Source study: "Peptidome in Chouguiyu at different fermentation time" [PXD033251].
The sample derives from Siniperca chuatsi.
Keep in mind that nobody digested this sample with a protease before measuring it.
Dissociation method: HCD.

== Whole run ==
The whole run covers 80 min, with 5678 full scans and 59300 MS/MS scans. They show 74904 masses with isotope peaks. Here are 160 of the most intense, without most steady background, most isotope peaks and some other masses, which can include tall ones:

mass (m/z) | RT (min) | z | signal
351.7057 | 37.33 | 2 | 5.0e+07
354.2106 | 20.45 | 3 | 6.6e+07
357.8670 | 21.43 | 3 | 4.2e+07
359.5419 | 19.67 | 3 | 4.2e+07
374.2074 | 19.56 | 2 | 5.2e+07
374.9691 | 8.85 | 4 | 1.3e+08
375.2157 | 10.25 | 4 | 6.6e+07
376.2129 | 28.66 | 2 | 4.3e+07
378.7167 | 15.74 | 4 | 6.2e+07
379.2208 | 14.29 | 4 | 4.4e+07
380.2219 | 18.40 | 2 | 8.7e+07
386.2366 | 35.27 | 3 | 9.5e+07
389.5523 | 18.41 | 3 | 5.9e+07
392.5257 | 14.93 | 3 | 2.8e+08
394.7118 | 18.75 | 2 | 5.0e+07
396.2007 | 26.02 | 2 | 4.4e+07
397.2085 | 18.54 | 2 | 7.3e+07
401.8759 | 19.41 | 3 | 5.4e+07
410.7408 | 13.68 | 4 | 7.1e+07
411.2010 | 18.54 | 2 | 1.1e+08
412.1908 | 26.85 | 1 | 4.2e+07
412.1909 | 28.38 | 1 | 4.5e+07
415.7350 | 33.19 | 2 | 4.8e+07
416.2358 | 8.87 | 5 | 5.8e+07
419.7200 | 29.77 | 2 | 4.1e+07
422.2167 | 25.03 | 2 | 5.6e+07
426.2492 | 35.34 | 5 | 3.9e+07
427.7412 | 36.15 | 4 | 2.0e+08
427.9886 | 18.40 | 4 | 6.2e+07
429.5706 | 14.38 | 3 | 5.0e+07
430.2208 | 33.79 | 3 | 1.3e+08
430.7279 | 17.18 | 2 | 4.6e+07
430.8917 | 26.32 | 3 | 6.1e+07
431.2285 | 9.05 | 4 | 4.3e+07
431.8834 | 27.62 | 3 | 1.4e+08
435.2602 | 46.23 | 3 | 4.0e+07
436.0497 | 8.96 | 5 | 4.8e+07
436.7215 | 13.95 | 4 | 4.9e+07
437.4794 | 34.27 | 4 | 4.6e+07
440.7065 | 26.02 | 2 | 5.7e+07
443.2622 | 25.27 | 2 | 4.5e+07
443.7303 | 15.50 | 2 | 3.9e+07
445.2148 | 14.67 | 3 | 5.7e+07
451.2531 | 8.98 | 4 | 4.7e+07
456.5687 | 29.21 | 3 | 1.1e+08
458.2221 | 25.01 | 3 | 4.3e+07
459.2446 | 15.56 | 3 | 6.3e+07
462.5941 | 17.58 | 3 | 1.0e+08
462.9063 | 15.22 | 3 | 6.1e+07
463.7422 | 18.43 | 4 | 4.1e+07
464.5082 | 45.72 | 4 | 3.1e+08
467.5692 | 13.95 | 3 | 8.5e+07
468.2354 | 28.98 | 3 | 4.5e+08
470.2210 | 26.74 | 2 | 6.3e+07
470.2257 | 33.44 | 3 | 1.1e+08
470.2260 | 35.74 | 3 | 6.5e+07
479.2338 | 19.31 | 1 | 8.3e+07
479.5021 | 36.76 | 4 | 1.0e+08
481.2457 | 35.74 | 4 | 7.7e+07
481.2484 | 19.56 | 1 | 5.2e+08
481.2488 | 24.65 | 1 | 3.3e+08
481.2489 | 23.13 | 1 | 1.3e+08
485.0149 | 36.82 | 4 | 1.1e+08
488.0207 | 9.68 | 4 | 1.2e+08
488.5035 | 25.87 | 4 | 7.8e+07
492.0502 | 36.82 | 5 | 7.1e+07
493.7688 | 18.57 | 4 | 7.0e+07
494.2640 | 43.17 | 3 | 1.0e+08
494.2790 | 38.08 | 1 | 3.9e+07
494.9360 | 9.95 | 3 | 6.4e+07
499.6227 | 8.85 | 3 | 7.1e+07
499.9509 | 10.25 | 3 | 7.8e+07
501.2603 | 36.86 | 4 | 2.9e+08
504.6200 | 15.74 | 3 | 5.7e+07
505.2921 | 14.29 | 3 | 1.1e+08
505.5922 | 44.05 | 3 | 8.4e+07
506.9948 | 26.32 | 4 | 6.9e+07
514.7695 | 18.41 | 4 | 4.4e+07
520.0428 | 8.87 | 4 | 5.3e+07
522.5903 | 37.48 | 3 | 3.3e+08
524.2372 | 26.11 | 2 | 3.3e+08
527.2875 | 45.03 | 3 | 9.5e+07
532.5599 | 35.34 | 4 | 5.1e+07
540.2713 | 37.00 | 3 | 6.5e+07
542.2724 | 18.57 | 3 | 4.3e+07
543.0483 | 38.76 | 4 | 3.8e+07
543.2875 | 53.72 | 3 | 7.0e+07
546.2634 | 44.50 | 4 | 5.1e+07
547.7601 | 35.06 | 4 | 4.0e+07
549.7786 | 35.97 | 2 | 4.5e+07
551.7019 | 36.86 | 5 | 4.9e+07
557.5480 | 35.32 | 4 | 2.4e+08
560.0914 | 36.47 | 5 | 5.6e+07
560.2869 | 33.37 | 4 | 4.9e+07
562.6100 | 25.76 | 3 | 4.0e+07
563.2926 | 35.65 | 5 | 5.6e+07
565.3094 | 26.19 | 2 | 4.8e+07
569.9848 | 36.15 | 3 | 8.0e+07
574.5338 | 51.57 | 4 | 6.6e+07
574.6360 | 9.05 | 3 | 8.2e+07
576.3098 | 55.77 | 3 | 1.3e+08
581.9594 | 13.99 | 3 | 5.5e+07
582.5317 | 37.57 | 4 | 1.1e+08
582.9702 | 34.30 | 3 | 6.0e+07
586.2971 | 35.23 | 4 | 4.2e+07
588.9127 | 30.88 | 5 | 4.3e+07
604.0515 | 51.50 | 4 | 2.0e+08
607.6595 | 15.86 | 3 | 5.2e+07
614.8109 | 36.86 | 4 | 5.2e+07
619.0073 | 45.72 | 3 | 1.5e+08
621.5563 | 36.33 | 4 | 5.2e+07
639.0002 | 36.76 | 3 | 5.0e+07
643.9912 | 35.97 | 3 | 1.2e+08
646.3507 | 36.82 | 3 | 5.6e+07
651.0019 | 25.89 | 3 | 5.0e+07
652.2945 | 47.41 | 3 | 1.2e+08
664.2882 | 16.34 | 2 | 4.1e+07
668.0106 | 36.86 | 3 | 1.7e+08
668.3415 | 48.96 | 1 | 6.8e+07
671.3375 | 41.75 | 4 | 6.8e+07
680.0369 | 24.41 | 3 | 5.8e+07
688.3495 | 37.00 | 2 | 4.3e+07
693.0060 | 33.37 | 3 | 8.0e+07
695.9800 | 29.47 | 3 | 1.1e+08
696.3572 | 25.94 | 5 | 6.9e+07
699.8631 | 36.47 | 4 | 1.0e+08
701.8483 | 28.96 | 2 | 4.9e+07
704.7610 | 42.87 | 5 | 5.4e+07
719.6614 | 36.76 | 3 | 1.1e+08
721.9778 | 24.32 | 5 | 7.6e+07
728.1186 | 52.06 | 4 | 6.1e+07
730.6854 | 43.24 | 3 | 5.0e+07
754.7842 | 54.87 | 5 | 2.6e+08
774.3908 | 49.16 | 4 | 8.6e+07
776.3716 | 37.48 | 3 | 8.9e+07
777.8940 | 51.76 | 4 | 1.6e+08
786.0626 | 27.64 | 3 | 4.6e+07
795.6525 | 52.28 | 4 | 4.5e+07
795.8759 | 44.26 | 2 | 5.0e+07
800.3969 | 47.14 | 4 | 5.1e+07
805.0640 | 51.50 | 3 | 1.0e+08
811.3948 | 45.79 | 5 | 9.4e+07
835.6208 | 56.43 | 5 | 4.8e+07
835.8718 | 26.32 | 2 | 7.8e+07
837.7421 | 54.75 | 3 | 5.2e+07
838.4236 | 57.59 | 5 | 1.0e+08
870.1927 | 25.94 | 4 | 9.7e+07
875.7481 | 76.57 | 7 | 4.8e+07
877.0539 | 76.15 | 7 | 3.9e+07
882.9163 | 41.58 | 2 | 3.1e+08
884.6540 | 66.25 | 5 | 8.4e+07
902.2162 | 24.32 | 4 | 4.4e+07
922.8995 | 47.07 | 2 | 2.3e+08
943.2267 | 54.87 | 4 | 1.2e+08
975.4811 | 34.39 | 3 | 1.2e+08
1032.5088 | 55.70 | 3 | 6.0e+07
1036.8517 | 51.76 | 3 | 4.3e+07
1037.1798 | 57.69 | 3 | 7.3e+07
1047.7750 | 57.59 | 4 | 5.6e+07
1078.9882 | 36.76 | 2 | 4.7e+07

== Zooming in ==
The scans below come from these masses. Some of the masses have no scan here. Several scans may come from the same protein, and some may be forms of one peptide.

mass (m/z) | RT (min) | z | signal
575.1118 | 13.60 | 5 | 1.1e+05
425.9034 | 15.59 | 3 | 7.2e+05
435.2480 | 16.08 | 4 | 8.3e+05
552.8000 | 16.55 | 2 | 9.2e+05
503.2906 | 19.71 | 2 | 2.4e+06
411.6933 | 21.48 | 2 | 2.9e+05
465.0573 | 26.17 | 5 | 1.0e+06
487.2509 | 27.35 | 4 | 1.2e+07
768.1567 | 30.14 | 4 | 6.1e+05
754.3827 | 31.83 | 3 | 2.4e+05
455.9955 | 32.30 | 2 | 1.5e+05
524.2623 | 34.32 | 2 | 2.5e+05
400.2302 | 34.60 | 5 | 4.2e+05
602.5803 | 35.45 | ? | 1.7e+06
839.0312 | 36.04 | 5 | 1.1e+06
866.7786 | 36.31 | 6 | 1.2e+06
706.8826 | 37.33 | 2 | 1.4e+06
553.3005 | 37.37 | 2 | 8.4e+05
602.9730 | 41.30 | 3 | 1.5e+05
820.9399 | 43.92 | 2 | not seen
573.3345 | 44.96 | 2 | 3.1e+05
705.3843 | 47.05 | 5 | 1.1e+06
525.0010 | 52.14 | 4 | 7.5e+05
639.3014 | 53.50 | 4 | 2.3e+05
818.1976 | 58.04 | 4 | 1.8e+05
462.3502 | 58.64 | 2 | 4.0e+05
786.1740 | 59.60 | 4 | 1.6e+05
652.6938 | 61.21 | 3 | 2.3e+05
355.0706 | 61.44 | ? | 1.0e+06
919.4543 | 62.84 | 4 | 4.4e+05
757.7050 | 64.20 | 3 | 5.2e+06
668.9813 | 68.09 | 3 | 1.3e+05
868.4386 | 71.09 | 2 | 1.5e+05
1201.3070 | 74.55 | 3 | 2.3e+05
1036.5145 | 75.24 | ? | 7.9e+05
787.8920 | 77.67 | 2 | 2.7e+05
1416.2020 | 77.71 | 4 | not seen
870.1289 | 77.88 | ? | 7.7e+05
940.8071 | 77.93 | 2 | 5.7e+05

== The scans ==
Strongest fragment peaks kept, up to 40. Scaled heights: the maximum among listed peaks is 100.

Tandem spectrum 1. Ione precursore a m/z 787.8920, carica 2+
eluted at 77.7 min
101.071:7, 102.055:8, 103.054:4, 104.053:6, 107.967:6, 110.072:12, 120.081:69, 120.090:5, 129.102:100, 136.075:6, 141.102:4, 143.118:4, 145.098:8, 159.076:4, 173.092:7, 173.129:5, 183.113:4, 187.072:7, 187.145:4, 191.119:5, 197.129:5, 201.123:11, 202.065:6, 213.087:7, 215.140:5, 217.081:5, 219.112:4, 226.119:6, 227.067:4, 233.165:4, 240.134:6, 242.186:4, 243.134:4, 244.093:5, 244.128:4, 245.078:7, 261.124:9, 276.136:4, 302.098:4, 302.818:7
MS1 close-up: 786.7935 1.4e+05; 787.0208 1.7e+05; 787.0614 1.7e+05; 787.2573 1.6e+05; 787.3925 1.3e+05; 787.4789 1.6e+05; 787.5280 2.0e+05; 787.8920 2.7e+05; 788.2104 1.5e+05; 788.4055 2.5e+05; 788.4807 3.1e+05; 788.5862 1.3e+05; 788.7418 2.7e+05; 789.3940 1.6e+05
Assigned peaks: nothing assigned
Assignment: no reliable match

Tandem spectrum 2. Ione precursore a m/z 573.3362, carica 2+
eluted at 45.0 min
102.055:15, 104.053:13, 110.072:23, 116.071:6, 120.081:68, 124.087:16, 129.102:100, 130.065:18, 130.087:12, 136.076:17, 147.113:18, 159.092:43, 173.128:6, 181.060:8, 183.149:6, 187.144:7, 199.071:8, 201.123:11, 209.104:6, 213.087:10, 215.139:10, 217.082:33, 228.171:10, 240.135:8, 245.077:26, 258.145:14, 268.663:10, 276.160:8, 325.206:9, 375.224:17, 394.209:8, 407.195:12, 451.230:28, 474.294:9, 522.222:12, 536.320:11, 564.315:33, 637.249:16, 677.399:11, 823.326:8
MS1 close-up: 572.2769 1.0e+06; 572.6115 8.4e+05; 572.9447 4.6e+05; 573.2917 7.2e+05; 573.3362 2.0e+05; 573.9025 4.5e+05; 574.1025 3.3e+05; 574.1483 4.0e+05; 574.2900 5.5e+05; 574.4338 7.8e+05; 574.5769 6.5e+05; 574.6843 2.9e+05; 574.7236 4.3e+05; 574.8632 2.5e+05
Assigned peaks: nothing assigned
Assignment: no confident match

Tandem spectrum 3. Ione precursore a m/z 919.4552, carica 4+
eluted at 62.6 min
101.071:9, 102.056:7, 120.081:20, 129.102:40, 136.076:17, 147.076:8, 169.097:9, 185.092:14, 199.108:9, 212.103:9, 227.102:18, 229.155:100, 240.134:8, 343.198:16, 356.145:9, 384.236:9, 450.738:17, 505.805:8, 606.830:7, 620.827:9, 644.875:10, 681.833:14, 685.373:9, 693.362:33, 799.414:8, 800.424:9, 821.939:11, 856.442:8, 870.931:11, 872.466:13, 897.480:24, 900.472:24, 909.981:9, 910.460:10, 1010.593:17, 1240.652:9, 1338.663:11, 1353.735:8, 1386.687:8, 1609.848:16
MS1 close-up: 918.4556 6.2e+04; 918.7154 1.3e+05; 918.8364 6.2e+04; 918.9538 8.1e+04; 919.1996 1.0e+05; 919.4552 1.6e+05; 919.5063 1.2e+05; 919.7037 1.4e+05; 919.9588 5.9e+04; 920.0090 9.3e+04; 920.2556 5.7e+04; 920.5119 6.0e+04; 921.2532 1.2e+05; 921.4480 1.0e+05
Assigned peaks: nothing assigned
Assignment: unknown

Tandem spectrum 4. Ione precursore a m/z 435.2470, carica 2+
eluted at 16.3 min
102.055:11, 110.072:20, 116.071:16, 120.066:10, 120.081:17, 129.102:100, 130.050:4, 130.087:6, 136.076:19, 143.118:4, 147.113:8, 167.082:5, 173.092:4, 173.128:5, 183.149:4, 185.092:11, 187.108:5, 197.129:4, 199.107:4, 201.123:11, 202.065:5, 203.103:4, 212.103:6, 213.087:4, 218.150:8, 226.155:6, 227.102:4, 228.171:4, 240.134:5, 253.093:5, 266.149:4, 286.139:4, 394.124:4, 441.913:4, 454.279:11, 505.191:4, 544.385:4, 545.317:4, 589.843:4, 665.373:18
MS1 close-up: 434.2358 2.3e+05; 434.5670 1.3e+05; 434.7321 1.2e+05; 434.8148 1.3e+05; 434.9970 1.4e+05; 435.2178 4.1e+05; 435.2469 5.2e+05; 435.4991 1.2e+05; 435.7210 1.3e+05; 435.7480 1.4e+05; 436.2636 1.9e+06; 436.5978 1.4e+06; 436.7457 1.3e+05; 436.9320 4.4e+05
Assigned peaks: nothing assigned
Assignment: no peptide assigned

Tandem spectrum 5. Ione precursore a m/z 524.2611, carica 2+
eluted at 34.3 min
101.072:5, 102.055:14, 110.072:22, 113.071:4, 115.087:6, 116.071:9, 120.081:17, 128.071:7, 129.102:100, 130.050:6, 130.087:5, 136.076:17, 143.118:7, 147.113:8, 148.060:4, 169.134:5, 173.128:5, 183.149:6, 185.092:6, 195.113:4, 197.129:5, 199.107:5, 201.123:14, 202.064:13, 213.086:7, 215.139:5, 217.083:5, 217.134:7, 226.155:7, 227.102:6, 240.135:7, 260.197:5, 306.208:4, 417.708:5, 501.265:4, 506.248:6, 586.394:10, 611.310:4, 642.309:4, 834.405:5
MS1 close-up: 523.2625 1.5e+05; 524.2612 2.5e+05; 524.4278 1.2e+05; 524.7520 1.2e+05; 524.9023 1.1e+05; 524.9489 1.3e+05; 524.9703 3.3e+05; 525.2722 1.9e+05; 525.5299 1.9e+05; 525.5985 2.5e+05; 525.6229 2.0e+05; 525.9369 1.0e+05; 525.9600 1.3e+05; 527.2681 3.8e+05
Assigned peaks: nothing assigned
Assignment: unidentified

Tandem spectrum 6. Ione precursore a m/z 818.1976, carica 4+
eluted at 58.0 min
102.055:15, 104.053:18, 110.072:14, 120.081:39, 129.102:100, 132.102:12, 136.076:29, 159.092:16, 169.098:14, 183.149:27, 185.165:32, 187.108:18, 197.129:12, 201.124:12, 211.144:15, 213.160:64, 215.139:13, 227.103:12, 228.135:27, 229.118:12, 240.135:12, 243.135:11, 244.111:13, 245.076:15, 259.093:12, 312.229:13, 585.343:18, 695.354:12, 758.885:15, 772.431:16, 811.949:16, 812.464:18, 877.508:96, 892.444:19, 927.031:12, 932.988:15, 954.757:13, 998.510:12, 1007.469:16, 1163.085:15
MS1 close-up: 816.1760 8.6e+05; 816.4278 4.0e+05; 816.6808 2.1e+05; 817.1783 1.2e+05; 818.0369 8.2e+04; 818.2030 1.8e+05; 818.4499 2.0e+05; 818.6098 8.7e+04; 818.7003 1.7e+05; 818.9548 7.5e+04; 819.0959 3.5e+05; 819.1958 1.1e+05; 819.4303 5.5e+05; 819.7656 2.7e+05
Assigned peaks: nothing assigned
Assignment: no reliable match

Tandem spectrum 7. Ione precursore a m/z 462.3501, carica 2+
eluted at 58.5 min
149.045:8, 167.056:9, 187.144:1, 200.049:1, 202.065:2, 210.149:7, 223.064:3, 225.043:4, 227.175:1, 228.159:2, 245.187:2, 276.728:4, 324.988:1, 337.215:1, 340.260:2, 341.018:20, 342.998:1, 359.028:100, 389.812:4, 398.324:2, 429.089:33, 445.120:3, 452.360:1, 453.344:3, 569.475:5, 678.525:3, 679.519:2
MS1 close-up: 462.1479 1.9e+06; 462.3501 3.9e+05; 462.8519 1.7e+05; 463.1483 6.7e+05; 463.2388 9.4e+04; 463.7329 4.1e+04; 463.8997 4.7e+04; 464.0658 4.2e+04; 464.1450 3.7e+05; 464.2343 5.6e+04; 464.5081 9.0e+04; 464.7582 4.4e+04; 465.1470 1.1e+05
Assigned peaks: 245.187 y2 | 227.175 b2 | 340.260 b3 | 453.344 b4 | 679.519 b6
Assignment: LLLLLLII
Confidence in the match: strong, 90%
Other candidates: nothing close

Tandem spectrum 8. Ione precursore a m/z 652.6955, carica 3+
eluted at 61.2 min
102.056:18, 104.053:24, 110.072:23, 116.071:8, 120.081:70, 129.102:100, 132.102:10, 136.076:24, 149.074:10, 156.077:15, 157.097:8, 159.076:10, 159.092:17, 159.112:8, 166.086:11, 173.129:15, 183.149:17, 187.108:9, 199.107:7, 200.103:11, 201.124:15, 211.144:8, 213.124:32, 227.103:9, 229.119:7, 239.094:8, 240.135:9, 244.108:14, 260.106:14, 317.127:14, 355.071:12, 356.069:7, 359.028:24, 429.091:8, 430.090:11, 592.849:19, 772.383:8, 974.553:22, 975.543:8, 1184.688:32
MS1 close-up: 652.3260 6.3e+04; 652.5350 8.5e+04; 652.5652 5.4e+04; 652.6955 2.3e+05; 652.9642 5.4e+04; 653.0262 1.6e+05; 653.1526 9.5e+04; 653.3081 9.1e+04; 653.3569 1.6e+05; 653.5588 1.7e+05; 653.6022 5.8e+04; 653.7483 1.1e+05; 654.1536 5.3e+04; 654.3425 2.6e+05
Assigned peaks: nothing assigned
Assignment: none found

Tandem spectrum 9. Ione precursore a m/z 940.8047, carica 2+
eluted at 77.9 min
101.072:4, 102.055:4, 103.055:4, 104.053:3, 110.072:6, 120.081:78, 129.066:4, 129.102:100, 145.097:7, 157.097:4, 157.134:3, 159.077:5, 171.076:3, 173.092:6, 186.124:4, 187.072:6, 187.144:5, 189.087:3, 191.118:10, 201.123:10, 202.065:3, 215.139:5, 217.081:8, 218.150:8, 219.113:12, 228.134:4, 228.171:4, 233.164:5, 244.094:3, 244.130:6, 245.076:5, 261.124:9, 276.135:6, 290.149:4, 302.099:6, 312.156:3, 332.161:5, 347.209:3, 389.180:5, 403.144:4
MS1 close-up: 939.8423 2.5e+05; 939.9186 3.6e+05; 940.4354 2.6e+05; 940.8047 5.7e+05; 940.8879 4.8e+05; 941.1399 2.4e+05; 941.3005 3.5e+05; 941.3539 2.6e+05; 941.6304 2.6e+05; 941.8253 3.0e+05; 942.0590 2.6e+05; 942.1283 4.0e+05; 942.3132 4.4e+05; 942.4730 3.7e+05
Assigned peaks: nothing assigned
Assignment: unassigned

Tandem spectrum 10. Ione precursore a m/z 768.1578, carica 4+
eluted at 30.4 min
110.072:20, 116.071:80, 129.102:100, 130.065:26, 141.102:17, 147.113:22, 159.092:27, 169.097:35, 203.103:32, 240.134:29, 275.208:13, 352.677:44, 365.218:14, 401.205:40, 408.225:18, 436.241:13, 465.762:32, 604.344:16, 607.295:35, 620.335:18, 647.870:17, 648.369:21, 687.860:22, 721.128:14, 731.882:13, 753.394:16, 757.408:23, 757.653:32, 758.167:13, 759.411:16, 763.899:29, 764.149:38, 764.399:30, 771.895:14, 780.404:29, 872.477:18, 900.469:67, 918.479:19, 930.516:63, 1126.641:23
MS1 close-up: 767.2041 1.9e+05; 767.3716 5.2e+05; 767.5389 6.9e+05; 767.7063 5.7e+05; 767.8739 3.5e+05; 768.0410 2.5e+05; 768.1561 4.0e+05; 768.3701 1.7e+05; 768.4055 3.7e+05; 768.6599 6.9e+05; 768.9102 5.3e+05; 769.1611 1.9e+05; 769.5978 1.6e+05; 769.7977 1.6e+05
Assigned peaks: nothing assigned
Assignment: no reliable match

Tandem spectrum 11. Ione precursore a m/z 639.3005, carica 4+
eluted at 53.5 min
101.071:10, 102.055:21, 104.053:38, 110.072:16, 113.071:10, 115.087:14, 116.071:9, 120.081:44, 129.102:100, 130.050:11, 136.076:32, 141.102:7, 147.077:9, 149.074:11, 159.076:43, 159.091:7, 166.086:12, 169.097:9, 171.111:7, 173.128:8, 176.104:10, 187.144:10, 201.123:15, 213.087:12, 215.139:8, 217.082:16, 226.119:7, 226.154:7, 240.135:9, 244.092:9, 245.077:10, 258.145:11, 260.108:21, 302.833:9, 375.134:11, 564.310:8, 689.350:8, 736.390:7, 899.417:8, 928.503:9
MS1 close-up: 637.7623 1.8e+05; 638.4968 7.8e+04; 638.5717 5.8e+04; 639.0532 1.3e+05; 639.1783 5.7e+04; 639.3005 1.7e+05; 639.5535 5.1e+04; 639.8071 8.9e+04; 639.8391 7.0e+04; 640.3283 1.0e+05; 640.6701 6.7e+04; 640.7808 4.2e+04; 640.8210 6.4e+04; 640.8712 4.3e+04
Assigned peaks: nothing assigned
Assignment: no confident match

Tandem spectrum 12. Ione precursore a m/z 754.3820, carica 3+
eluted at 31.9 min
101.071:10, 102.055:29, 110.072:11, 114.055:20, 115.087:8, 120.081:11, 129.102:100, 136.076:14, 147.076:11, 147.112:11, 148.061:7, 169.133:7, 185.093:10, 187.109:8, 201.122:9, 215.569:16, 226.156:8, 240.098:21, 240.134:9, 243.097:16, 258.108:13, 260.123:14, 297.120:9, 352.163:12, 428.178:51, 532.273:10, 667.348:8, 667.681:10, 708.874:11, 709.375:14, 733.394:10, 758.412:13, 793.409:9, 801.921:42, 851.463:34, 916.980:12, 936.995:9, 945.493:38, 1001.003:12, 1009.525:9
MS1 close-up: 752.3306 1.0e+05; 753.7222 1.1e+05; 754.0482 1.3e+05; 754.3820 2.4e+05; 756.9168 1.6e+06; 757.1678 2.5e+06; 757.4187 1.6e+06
Assigned peaks: nothing assigned
Assignment: none found

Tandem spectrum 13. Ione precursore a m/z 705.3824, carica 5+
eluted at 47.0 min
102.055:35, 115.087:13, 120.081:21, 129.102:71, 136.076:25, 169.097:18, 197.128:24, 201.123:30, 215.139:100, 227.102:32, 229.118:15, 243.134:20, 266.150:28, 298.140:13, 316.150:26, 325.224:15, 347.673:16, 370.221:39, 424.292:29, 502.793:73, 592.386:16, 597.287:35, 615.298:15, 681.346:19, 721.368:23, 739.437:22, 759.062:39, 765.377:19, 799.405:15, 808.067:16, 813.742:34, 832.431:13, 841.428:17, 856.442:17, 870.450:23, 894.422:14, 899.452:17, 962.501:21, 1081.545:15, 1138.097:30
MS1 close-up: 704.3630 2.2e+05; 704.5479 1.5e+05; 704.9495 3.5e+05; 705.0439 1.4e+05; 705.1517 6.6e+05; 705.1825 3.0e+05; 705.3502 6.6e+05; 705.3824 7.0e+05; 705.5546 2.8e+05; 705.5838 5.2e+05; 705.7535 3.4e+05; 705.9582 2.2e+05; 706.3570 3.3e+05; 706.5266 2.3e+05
Assigned peaks: nothing assigned
Assignment: not identified

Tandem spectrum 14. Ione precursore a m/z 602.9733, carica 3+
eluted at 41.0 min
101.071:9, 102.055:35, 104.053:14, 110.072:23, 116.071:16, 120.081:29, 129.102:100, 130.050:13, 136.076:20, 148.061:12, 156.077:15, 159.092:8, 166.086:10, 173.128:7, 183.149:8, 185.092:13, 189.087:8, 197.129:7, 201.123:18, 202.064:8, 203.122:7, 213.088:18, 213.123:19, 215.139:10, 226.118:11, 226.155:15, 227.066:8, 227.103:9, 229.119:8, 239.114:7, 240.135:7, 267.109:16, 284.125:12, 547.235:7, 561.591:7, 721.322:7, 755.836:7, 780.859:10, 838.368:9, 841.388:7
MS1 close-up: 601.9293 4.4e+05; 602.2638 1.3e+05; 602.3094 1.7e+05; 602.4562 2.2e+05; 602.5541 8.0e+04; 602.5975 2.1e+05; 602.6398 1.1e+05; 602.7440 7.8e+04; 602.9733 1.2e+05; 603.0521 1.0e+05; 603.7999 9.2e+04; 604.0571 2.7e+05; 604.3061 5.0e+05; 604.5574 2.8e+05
Assigned peaks: nothing assigned
Assignment: no reliable match

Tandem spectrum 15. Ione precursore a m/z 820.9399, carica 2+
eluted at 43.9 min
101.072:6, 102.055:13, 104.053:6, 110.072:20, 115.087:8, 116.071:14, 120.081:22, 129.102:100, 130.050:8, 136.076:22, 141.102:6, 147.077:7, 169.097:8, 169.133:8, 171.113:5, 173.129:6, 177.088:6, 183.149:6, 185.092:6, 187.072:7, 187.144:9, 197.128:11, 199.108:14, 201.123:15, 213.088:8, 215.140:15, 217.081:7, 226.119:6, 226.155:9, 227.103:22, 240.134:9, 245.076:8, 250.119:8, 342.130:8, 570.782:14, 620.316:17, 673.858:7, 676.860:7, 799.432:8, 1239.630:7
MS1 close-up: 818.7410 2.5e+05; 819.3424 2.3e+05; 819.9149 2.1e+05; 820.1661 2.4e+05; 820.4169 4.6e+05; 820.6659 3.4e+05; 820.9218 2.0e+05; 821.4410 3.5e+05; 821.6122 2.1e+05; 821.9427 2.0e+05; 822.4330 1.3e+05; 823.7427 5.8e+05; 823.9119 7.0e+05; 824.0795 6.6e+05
Assigned peaks: nothing assigned
Assignment: unknown

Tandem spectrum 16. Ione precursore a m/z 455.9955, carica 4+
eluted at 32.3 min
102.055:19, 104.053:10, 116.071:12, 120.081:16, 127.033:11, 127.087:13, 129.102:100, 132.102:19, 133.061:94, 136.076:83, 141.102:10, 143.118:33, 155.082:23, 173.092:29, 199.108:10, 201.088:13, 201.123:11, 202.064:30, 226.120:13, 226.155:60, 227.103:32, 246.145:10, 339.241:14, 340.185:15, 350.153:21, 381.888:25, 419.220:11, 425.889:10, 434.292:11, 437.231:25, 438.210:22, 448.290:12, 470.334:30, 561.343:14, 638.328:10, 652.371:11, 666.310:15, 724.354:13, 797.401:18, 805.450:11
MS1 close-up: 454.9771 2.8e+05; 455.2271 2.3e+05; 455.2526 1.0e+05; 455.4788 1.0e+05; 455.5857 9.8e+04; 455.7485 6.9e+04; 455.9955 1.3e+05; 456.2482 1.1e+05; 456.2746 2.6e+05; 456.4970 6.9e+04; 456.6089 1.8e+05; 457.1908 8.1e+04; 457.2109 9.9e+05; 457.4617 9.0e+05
Assigned peaks: nothing assigned
Assignment: no confident match

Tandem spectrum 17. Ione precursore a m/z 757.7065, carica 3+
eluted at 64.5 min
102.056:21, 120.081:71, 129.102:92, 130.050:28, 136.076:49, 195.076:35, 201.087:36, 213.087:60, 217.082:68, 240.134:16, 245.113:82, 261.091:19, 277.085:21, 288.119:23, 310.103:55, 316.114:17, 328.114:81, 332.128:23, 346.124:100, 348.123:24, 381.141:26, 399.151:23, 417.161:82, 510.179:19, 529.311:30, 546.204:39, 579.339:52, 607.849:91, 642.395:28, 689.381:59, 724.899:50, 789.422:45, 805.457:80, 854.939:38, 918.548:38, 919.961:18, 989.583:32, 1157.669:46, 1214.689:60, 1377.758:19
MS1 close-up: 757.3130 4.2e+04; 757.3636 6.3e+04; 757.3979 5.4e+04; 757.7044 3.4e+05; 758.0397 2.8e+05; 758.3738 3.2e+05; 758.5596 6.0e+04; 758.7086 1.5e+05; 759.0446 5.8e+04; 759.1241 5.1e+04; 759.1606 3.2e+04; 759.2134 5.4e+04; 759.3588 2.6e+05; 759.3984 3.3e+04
Assigned peaks: nothing assigned
Assignment: none found

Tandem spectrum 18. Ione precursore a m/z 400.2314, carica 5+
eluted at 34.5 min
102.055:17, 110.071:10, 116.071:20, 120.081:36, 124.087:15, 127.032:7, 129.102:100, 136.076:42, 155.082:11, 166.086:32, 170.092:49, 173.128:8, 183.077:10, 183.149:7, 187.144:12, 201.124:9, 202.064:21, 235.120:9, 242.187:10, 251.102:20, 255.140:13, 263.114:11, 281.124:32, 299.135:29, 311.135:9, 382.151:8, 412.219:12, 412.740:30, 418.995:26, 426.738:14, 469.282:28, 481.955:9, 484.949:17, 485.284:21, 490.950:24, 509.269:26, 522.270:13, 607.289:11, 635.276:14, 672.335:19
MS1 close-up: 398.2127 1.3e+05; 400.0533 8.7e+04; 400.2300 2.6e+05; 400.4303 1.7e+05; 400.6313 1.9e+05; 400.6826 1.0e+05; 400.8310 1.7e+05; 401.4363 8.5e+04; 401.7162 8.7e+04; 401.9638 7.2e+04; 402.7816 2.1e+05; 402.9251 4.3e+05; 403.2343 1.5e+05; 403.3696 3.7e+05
Assigned peaks: nothing assigned
Assignment: no peptide assigned

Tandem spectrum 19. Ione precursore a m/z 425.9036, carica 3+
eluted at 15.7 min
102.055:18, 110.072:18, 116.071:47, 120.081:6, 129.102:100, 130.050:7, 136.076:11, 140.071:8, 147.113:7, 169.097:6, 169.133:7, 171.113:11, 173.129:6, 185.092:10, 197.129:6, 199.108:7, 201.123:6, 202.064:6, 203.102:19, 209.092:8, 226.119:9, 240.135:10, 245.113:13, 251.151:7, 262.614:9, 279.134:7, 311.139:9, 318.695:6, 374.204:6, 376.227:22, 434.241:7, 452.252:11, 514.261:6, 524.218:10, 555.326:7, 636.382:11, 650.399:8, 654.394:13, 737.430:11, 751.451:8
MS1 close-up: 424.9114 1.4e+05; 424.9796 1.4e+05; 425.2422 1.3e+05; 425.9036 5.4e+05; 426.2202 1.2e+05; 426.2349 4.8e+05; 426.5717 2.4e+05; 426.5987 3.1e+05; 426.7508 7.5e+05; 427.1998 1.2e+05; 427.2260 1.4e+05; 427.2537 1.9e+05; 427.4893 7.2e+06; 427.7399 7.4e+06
Assigned peaks: nothing assigned
Assignment: none found

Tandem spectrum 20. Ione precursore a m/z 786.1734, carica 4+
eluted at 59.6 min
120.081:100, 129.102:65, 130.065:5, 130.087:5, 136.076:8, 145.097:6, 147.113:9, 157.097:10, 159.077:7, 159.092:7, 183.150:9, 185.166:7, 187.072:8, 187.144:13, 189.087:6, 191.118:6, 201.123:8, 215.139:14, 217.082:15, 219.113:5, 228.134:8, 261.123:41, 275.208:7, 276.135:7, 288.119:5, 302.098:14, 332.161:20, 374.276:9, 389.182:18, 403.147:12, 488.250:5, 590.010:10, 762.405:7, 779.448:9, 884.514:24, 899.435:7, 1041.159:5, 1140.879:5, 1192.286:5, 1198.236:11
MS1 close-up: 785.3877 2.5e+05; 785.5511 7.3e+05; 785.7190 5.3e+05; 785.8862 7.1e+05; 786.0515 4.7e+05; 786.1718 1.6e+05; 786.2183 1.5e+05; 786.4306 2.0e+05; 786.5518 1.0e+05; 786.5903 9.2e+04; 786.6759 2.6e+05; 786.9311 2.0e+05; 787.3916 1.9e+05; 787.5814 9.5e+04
Assigned peaks: nothing assigned
Assignment: not identified

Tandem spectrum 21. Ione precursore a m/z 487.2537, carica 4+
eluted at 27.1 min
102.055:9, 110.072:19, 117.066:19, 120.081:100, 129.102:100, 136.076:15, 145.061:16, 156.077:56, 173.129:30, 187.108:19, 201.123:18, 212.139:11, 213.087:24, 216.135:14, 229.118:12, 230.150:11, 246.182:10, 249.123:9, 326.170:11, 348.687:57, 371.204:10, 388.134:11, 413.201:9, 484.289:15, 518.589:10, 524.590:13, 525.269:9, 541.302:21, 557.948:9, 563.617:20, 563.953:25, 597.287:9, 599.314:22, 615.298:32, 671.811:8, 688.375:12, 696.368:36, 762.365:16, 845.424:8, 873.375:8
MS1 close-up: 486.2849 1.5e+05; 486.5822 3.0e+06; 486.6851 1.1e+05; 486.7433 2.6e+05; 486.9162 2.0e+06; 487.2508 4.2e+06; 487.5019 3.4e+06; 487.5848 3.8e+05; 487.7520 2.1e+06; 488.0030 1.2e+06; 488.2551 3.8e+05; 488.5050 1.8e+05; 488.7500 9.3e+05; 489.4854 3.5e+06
Assigned peaks: 129.102 y1-H2O | 615.298 b11-NH3 2+ | 102.055 a1 | 120.081 imm F
Assignment: EELNADLFRGTLDPVEK
Confidence in the match: weak, 40%
Other candidates: KNLQQEISDLTEQIGET, very weak, 5%
Likely also present: KVEEEFPDLSKH (3+), giving 156.077 y1 | 371.204 y3 | 484.289 y4 | 599.314 y5 | 696.368 y6 | 762.365 b6

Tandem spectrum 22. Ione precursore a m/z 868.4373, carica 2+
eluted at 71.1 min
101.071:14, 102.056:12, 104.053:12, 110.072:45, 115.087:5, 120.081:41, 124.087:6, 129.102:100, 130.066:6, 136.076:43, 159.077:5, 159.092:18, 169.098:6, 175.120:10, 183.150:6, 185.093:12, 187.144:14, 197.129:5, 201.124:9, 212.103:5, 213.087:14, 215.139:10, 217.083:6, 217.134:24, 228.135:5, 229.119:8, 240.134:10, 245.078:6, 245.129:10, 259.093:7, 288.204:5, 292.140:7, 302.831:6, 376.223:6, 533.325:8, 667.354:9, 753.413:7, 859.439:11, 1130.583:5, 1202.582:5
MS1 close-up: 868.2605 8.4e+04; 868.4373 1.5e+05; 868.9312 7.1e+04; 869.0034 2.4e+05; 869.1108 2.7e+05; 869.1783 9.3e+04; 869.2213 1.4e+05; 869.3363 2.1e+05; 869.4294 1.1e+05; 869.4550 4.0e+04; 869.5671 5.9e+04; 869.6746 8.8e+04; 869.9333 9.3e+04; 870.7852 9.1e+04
Assigned peaks: nothing assigned
Assignment: unassigned

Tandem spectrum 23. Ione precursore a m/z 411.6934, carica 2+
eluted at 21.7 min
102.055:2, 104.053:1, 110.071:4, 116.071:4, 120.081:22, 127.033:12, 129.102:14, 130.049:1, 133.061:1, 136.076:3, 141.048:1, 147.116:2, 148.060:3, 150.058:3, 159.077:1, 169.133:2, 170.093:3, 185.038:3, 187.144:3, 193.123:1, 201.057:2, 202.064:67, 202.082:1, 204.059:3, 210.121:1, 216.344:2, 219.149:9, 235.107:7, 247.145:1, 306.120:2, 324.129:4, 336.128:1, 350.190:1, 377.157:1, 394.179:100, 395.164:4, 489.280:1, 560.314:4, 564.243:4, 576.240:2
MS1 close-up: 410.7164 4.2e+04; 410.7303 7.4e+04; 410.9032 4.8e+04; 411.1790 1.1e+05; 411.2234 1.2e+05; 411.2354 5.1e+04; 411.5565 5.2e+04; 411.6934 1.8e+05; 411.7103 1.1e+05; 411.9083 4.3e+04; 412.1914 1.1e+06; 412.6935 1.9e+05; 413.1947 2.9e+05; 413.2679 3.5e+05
Assigned peaks: nothing assigned
Assignment: no peptide assigned

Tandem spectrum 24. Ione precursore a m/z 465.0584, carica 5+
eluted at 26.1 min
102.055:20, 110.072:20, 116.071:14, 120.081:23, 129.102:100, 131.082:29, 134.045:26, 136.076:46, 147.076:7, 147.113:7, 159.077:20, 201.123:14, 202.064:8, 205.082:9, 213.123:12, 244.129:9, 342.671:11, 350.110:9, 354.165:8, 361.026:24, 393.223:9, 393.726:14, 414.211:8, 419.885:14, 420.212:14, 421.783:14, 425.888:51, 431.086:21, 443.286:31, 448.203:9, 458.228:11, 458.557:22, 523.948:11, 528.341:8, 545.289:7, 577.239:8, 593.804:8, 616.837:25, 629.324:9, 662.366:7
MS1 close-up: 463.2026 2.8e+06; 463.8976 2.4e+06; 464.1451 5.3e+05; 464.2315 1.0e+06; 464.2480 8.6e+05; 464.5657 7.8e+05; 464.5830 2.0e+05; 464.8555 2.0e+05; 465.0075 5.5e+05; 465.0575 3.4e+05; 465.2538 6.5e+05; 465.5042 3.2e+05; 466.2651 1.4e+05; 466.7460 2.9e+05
Assigned peaks: nothing assigned
Assignment: unidentified

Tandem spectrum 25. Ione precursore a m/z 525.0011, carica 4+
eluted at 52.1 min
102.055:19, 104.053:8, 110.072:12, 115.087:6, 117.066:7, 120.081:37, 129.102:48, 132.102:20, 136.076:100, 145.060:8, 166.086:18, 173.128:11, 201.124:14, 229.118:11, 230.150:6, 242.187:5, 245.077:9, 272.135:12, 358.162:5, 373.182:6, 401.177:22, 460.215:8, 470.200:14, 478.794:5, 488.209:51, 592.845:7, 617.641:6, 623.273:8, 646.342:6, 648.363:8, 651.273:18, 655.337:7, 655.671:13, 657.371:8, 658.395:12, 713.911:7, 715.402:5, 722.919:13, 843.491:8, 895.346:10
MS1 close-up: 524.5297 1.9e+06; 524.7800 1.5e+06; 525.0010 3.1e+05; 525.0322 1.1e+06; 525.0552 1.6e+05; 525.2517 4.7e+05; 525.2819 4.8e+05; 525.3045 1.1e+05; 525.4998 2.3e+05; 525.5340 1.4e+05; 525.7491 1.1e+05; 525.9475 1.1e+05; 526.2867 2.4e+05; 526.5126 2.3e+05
Assigned peaks: nothing assigned
Assignment: unidentified

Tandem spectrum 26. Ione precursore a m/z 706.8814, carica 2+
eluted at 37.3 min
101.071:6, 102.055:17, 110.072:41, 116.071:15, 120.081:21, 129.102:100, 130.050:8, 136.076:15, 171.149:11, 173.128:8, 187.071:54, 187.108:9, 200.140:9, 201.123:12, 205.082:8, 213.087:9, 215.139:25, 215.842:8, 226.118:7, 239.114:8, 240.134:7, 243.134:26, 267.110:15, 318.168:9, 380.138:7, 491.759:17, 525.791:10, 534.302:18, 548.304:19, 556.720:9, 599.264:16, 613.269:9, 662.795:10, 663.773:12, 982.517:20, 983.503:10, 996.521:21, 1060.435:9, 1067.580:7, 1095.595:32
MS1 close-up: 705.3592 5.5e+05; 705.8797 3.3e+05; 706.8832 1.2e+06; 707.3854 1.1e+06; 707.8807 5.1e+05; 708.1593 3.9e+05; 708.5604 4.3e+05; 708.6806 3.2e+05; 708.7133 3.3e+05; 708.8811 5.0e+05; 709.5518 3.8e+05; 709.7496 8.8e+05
Assigned peaks: nothing assigned
Assignment: no peptide assigned

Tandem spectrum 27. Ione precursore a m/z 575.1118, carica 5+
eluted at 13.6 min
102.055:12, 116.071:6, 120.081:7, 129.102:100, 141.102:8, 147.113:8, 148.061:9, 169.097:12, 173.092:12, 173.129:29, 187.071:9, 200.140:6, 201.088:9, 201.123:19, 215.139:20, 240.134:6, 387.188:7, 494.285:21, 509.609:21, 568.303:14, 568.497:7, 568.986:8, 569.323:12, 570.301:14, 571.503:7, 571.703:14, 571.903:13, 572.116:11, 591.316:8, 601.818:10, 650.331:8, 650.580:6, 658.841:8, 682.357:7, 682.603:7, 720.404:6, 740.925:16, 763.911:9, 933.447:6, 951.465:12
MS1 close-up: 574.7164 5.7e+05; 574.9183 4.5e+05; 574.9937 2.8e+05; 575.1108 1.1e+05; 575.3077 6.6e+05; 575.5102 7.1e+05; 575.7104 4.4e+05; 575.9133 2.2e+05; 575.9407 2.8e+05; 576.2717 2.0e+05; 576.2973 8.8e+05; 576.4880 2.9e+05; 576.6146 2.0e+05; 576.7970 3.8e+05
Assigned peaks: nothing assigned
Assignment: no confident match

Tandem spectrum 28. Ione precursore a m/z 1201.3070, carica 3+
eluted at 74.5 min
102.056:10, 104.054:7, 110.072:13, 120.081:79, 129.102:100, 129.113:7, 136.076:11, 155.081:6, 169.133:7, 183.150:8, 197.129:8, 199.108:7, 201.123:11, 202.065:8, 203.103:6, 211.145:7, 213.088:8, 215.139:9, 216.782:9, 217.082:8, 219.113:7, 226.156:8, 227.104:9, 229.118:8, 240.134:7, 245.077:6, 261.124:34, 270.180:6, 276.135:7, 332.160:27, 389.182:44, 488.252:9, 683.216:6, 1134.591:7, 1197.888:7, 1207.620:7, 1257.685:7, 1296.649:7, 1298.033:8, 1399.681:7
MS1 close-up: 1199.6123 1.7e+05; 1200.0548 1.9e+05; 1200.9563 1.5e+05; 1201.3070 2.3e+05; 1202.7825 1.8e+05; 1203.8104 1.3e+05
Assigned peaks: nothing assigned
Assignment: unassigned

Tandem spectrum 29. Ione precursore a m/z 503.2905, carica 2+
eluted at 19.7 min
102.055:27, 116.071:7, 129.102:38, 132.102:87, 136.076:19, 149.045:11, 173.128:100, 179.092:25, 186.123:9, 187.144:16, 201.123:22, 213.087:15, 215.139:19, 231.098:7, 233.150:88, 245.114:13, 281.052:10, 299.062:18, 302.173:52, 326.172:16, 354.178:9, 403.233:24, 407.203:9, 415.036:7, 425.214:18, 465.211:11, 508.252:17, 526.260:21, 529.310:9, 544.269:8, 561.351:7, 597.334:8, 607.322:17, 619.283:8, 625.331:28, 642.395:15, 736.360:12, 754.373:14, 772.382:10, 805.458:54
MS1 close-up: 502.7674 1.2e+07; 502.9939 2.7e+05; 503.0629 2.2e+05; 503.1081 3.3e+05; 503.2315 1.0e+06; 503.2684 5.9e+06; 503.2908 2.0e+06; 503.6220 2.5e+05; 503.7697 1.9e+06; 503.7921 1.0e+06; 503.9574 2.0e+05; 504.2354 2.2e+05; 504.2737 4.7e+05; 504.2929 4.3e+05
Assigned peaks: 116.071 y1 | 529.310 y5 | 642.395 y6 | 805.458 y7 | 403.233 y7 2+ | 201.123 b2 | 173.128 a2 | 136.076 imm Y
Assignment: TVYLISRGP
Confidence in the match: strong, 90%
Other candidates: nothing close

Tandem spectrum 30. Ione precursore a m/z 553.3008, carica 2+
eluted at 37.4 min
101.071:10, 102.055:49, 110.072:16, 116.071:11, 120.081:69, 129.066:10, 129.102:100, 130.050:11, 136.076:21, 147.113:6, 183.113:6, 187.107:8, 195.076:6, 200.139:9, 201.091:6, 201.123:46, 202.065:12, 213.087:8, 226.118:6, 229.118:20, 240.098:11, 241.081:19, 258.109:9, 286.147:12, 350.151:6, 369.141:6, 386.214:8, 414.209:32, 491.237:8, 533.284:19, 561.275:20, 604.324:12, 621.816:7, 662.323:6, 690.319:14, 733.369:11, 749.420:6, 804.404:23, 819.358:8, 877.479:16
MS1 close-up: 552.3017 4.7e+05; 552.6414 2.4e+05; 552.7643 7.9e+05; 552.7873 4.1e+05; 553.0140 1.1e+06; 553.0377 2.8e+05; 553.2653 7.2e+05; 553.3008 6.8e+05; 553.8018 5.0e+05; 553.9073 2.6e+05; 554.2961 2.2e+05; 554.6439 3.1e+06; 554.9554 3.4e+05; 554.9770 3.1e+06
Assigned peaks: 147.113 y1 | 749.420 y7 | 877.479 y9 | 229.118 b2 | 129.102 y1-H2O | 201.123 a2 | 240.098 internal EGA-H2O | 258.109 internal EGA | 102.055 imm E | 120.081 imm F
Assignment: VEGAGDVAFIK
Confidence in the match: strong, 90%
Other candidates: nothing close
Likely also present: REQFEEEQEAKAELQRGM (4+), giving 414.209 b3 | 491.237 y4 | 561.275 b4 | 604.324 y5 | 690.319 b5 | 733.369 y6 | 804.404 y7 | 819.358 b6

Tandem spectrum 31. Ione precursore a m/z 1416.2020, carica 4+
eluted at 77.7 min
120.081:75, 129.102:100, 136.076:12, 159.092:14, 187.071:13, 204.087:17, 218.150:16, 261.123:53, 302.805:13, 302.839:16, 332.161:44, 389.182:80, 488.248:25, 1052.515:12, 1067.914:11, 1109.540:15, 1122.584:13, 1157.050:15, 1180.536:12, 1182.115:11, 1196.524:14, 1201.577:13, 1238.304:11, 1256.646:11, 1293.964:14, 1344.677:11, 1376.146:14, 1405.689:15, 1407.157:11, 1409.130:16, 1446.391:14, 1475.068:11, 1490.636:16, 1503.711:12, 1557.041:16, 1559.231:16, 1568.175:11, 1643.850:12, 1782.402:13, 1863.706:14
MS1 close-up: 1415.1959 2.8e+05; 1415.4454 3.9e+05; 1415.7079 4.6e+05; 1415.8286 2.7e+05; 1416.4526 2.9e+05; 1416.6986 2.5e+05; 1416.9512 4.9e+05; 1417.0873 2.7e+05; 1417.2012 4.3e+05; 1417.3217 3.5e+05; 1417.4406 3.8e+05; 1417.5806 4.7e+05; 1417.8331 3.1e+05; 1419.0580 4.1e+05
Assigned peaks: nothing assigned
Assignment: not identified

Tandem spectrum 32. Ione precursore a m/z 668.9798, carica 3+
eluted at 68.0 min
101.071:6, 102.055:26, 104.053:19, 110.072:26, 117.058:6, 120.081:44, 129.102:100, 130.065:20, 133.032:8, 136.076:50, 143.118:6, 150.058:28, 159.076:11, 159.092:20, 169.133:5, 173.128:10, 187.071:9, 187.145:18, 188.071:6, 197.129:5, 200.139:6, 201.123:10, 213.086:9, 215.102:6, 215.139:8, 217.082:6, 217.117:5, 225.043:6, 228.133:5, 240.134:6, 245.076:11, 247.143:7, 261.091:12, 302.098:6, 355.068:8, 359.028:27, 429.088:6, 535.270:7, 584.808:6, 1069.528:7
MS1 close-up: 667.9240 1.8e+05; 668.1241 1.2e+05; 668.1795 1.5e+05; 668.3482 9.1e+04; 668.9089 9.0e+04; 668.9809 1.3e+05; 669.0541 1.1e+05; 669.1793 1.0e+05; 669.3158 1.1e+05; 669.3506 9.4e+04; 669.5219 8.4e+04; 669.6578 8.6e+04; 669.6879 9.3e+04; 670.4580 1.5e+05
Assigned peaks: nothing assigned
Assignment: not identified

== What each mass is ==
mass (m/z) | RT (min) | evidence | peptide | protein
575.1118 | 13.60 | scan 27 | unknown | -
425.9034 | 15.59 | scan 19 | unknown | -
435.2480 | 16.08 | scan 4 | unknown | -
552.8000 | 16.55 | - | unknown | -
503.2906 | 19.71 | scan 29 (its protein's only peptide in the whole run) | TVYLISRGP | Taste receptor type 1 member 1 (A0A2R2UK44) (rests on one peptide)
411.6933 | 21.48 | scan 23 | unknown | -
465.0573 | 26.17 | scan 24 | unknown | -
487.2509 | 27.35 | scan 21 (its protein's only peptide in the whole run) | EELNADLFRGTLDPVEK (only a guess) | HSC70-1, if the peptide is right (rests on one peptide)
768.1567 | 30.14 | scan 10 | unknown | -
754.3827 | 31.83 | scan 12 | unknown | -
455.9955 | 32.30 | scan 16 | unknown | -
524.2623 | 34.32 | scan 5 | unknown | -
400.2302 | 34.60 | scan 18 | unknown | -
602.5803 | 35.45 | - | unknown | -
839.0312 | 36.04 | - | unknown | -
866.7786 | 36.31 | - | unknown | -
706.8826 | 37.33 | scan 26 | unknown | -
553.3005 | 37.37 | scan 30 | VEGAGDVAFIK | Serotransferrin (A0A0U1Z6E4)
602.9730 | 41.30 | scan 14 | unknown | -
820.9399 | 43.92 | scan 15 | unknown | -
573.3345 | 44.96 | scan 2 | unknown | -
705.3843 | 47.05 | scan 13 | unknown | -
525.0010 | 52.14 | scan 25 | unknown | -
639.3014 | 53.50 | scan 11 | unknown | -
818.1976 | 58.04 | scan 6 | unknown | -
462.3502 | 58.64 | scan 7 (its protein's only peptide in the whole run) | LLLLLLII | CD8 alpha chain (E7BLJ9) (rests on one peptide)
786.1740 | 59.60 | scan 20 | unknown | -
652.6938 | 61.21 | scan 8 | unknown | -
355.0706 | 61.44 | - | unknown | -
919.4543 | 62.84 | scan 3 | unknown | -
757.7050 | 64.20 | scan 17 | unknown | -
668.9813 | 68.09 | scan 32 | unknown | -
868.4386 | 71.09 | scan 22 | unknown | -
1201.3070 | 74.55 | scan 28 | unknown | -
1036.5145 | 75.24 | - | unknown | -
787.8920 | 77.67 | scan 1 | unknown | -
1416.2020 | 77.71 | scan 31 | unknown | -
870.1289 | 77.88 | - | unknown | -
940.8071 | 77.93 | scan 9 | unknown | -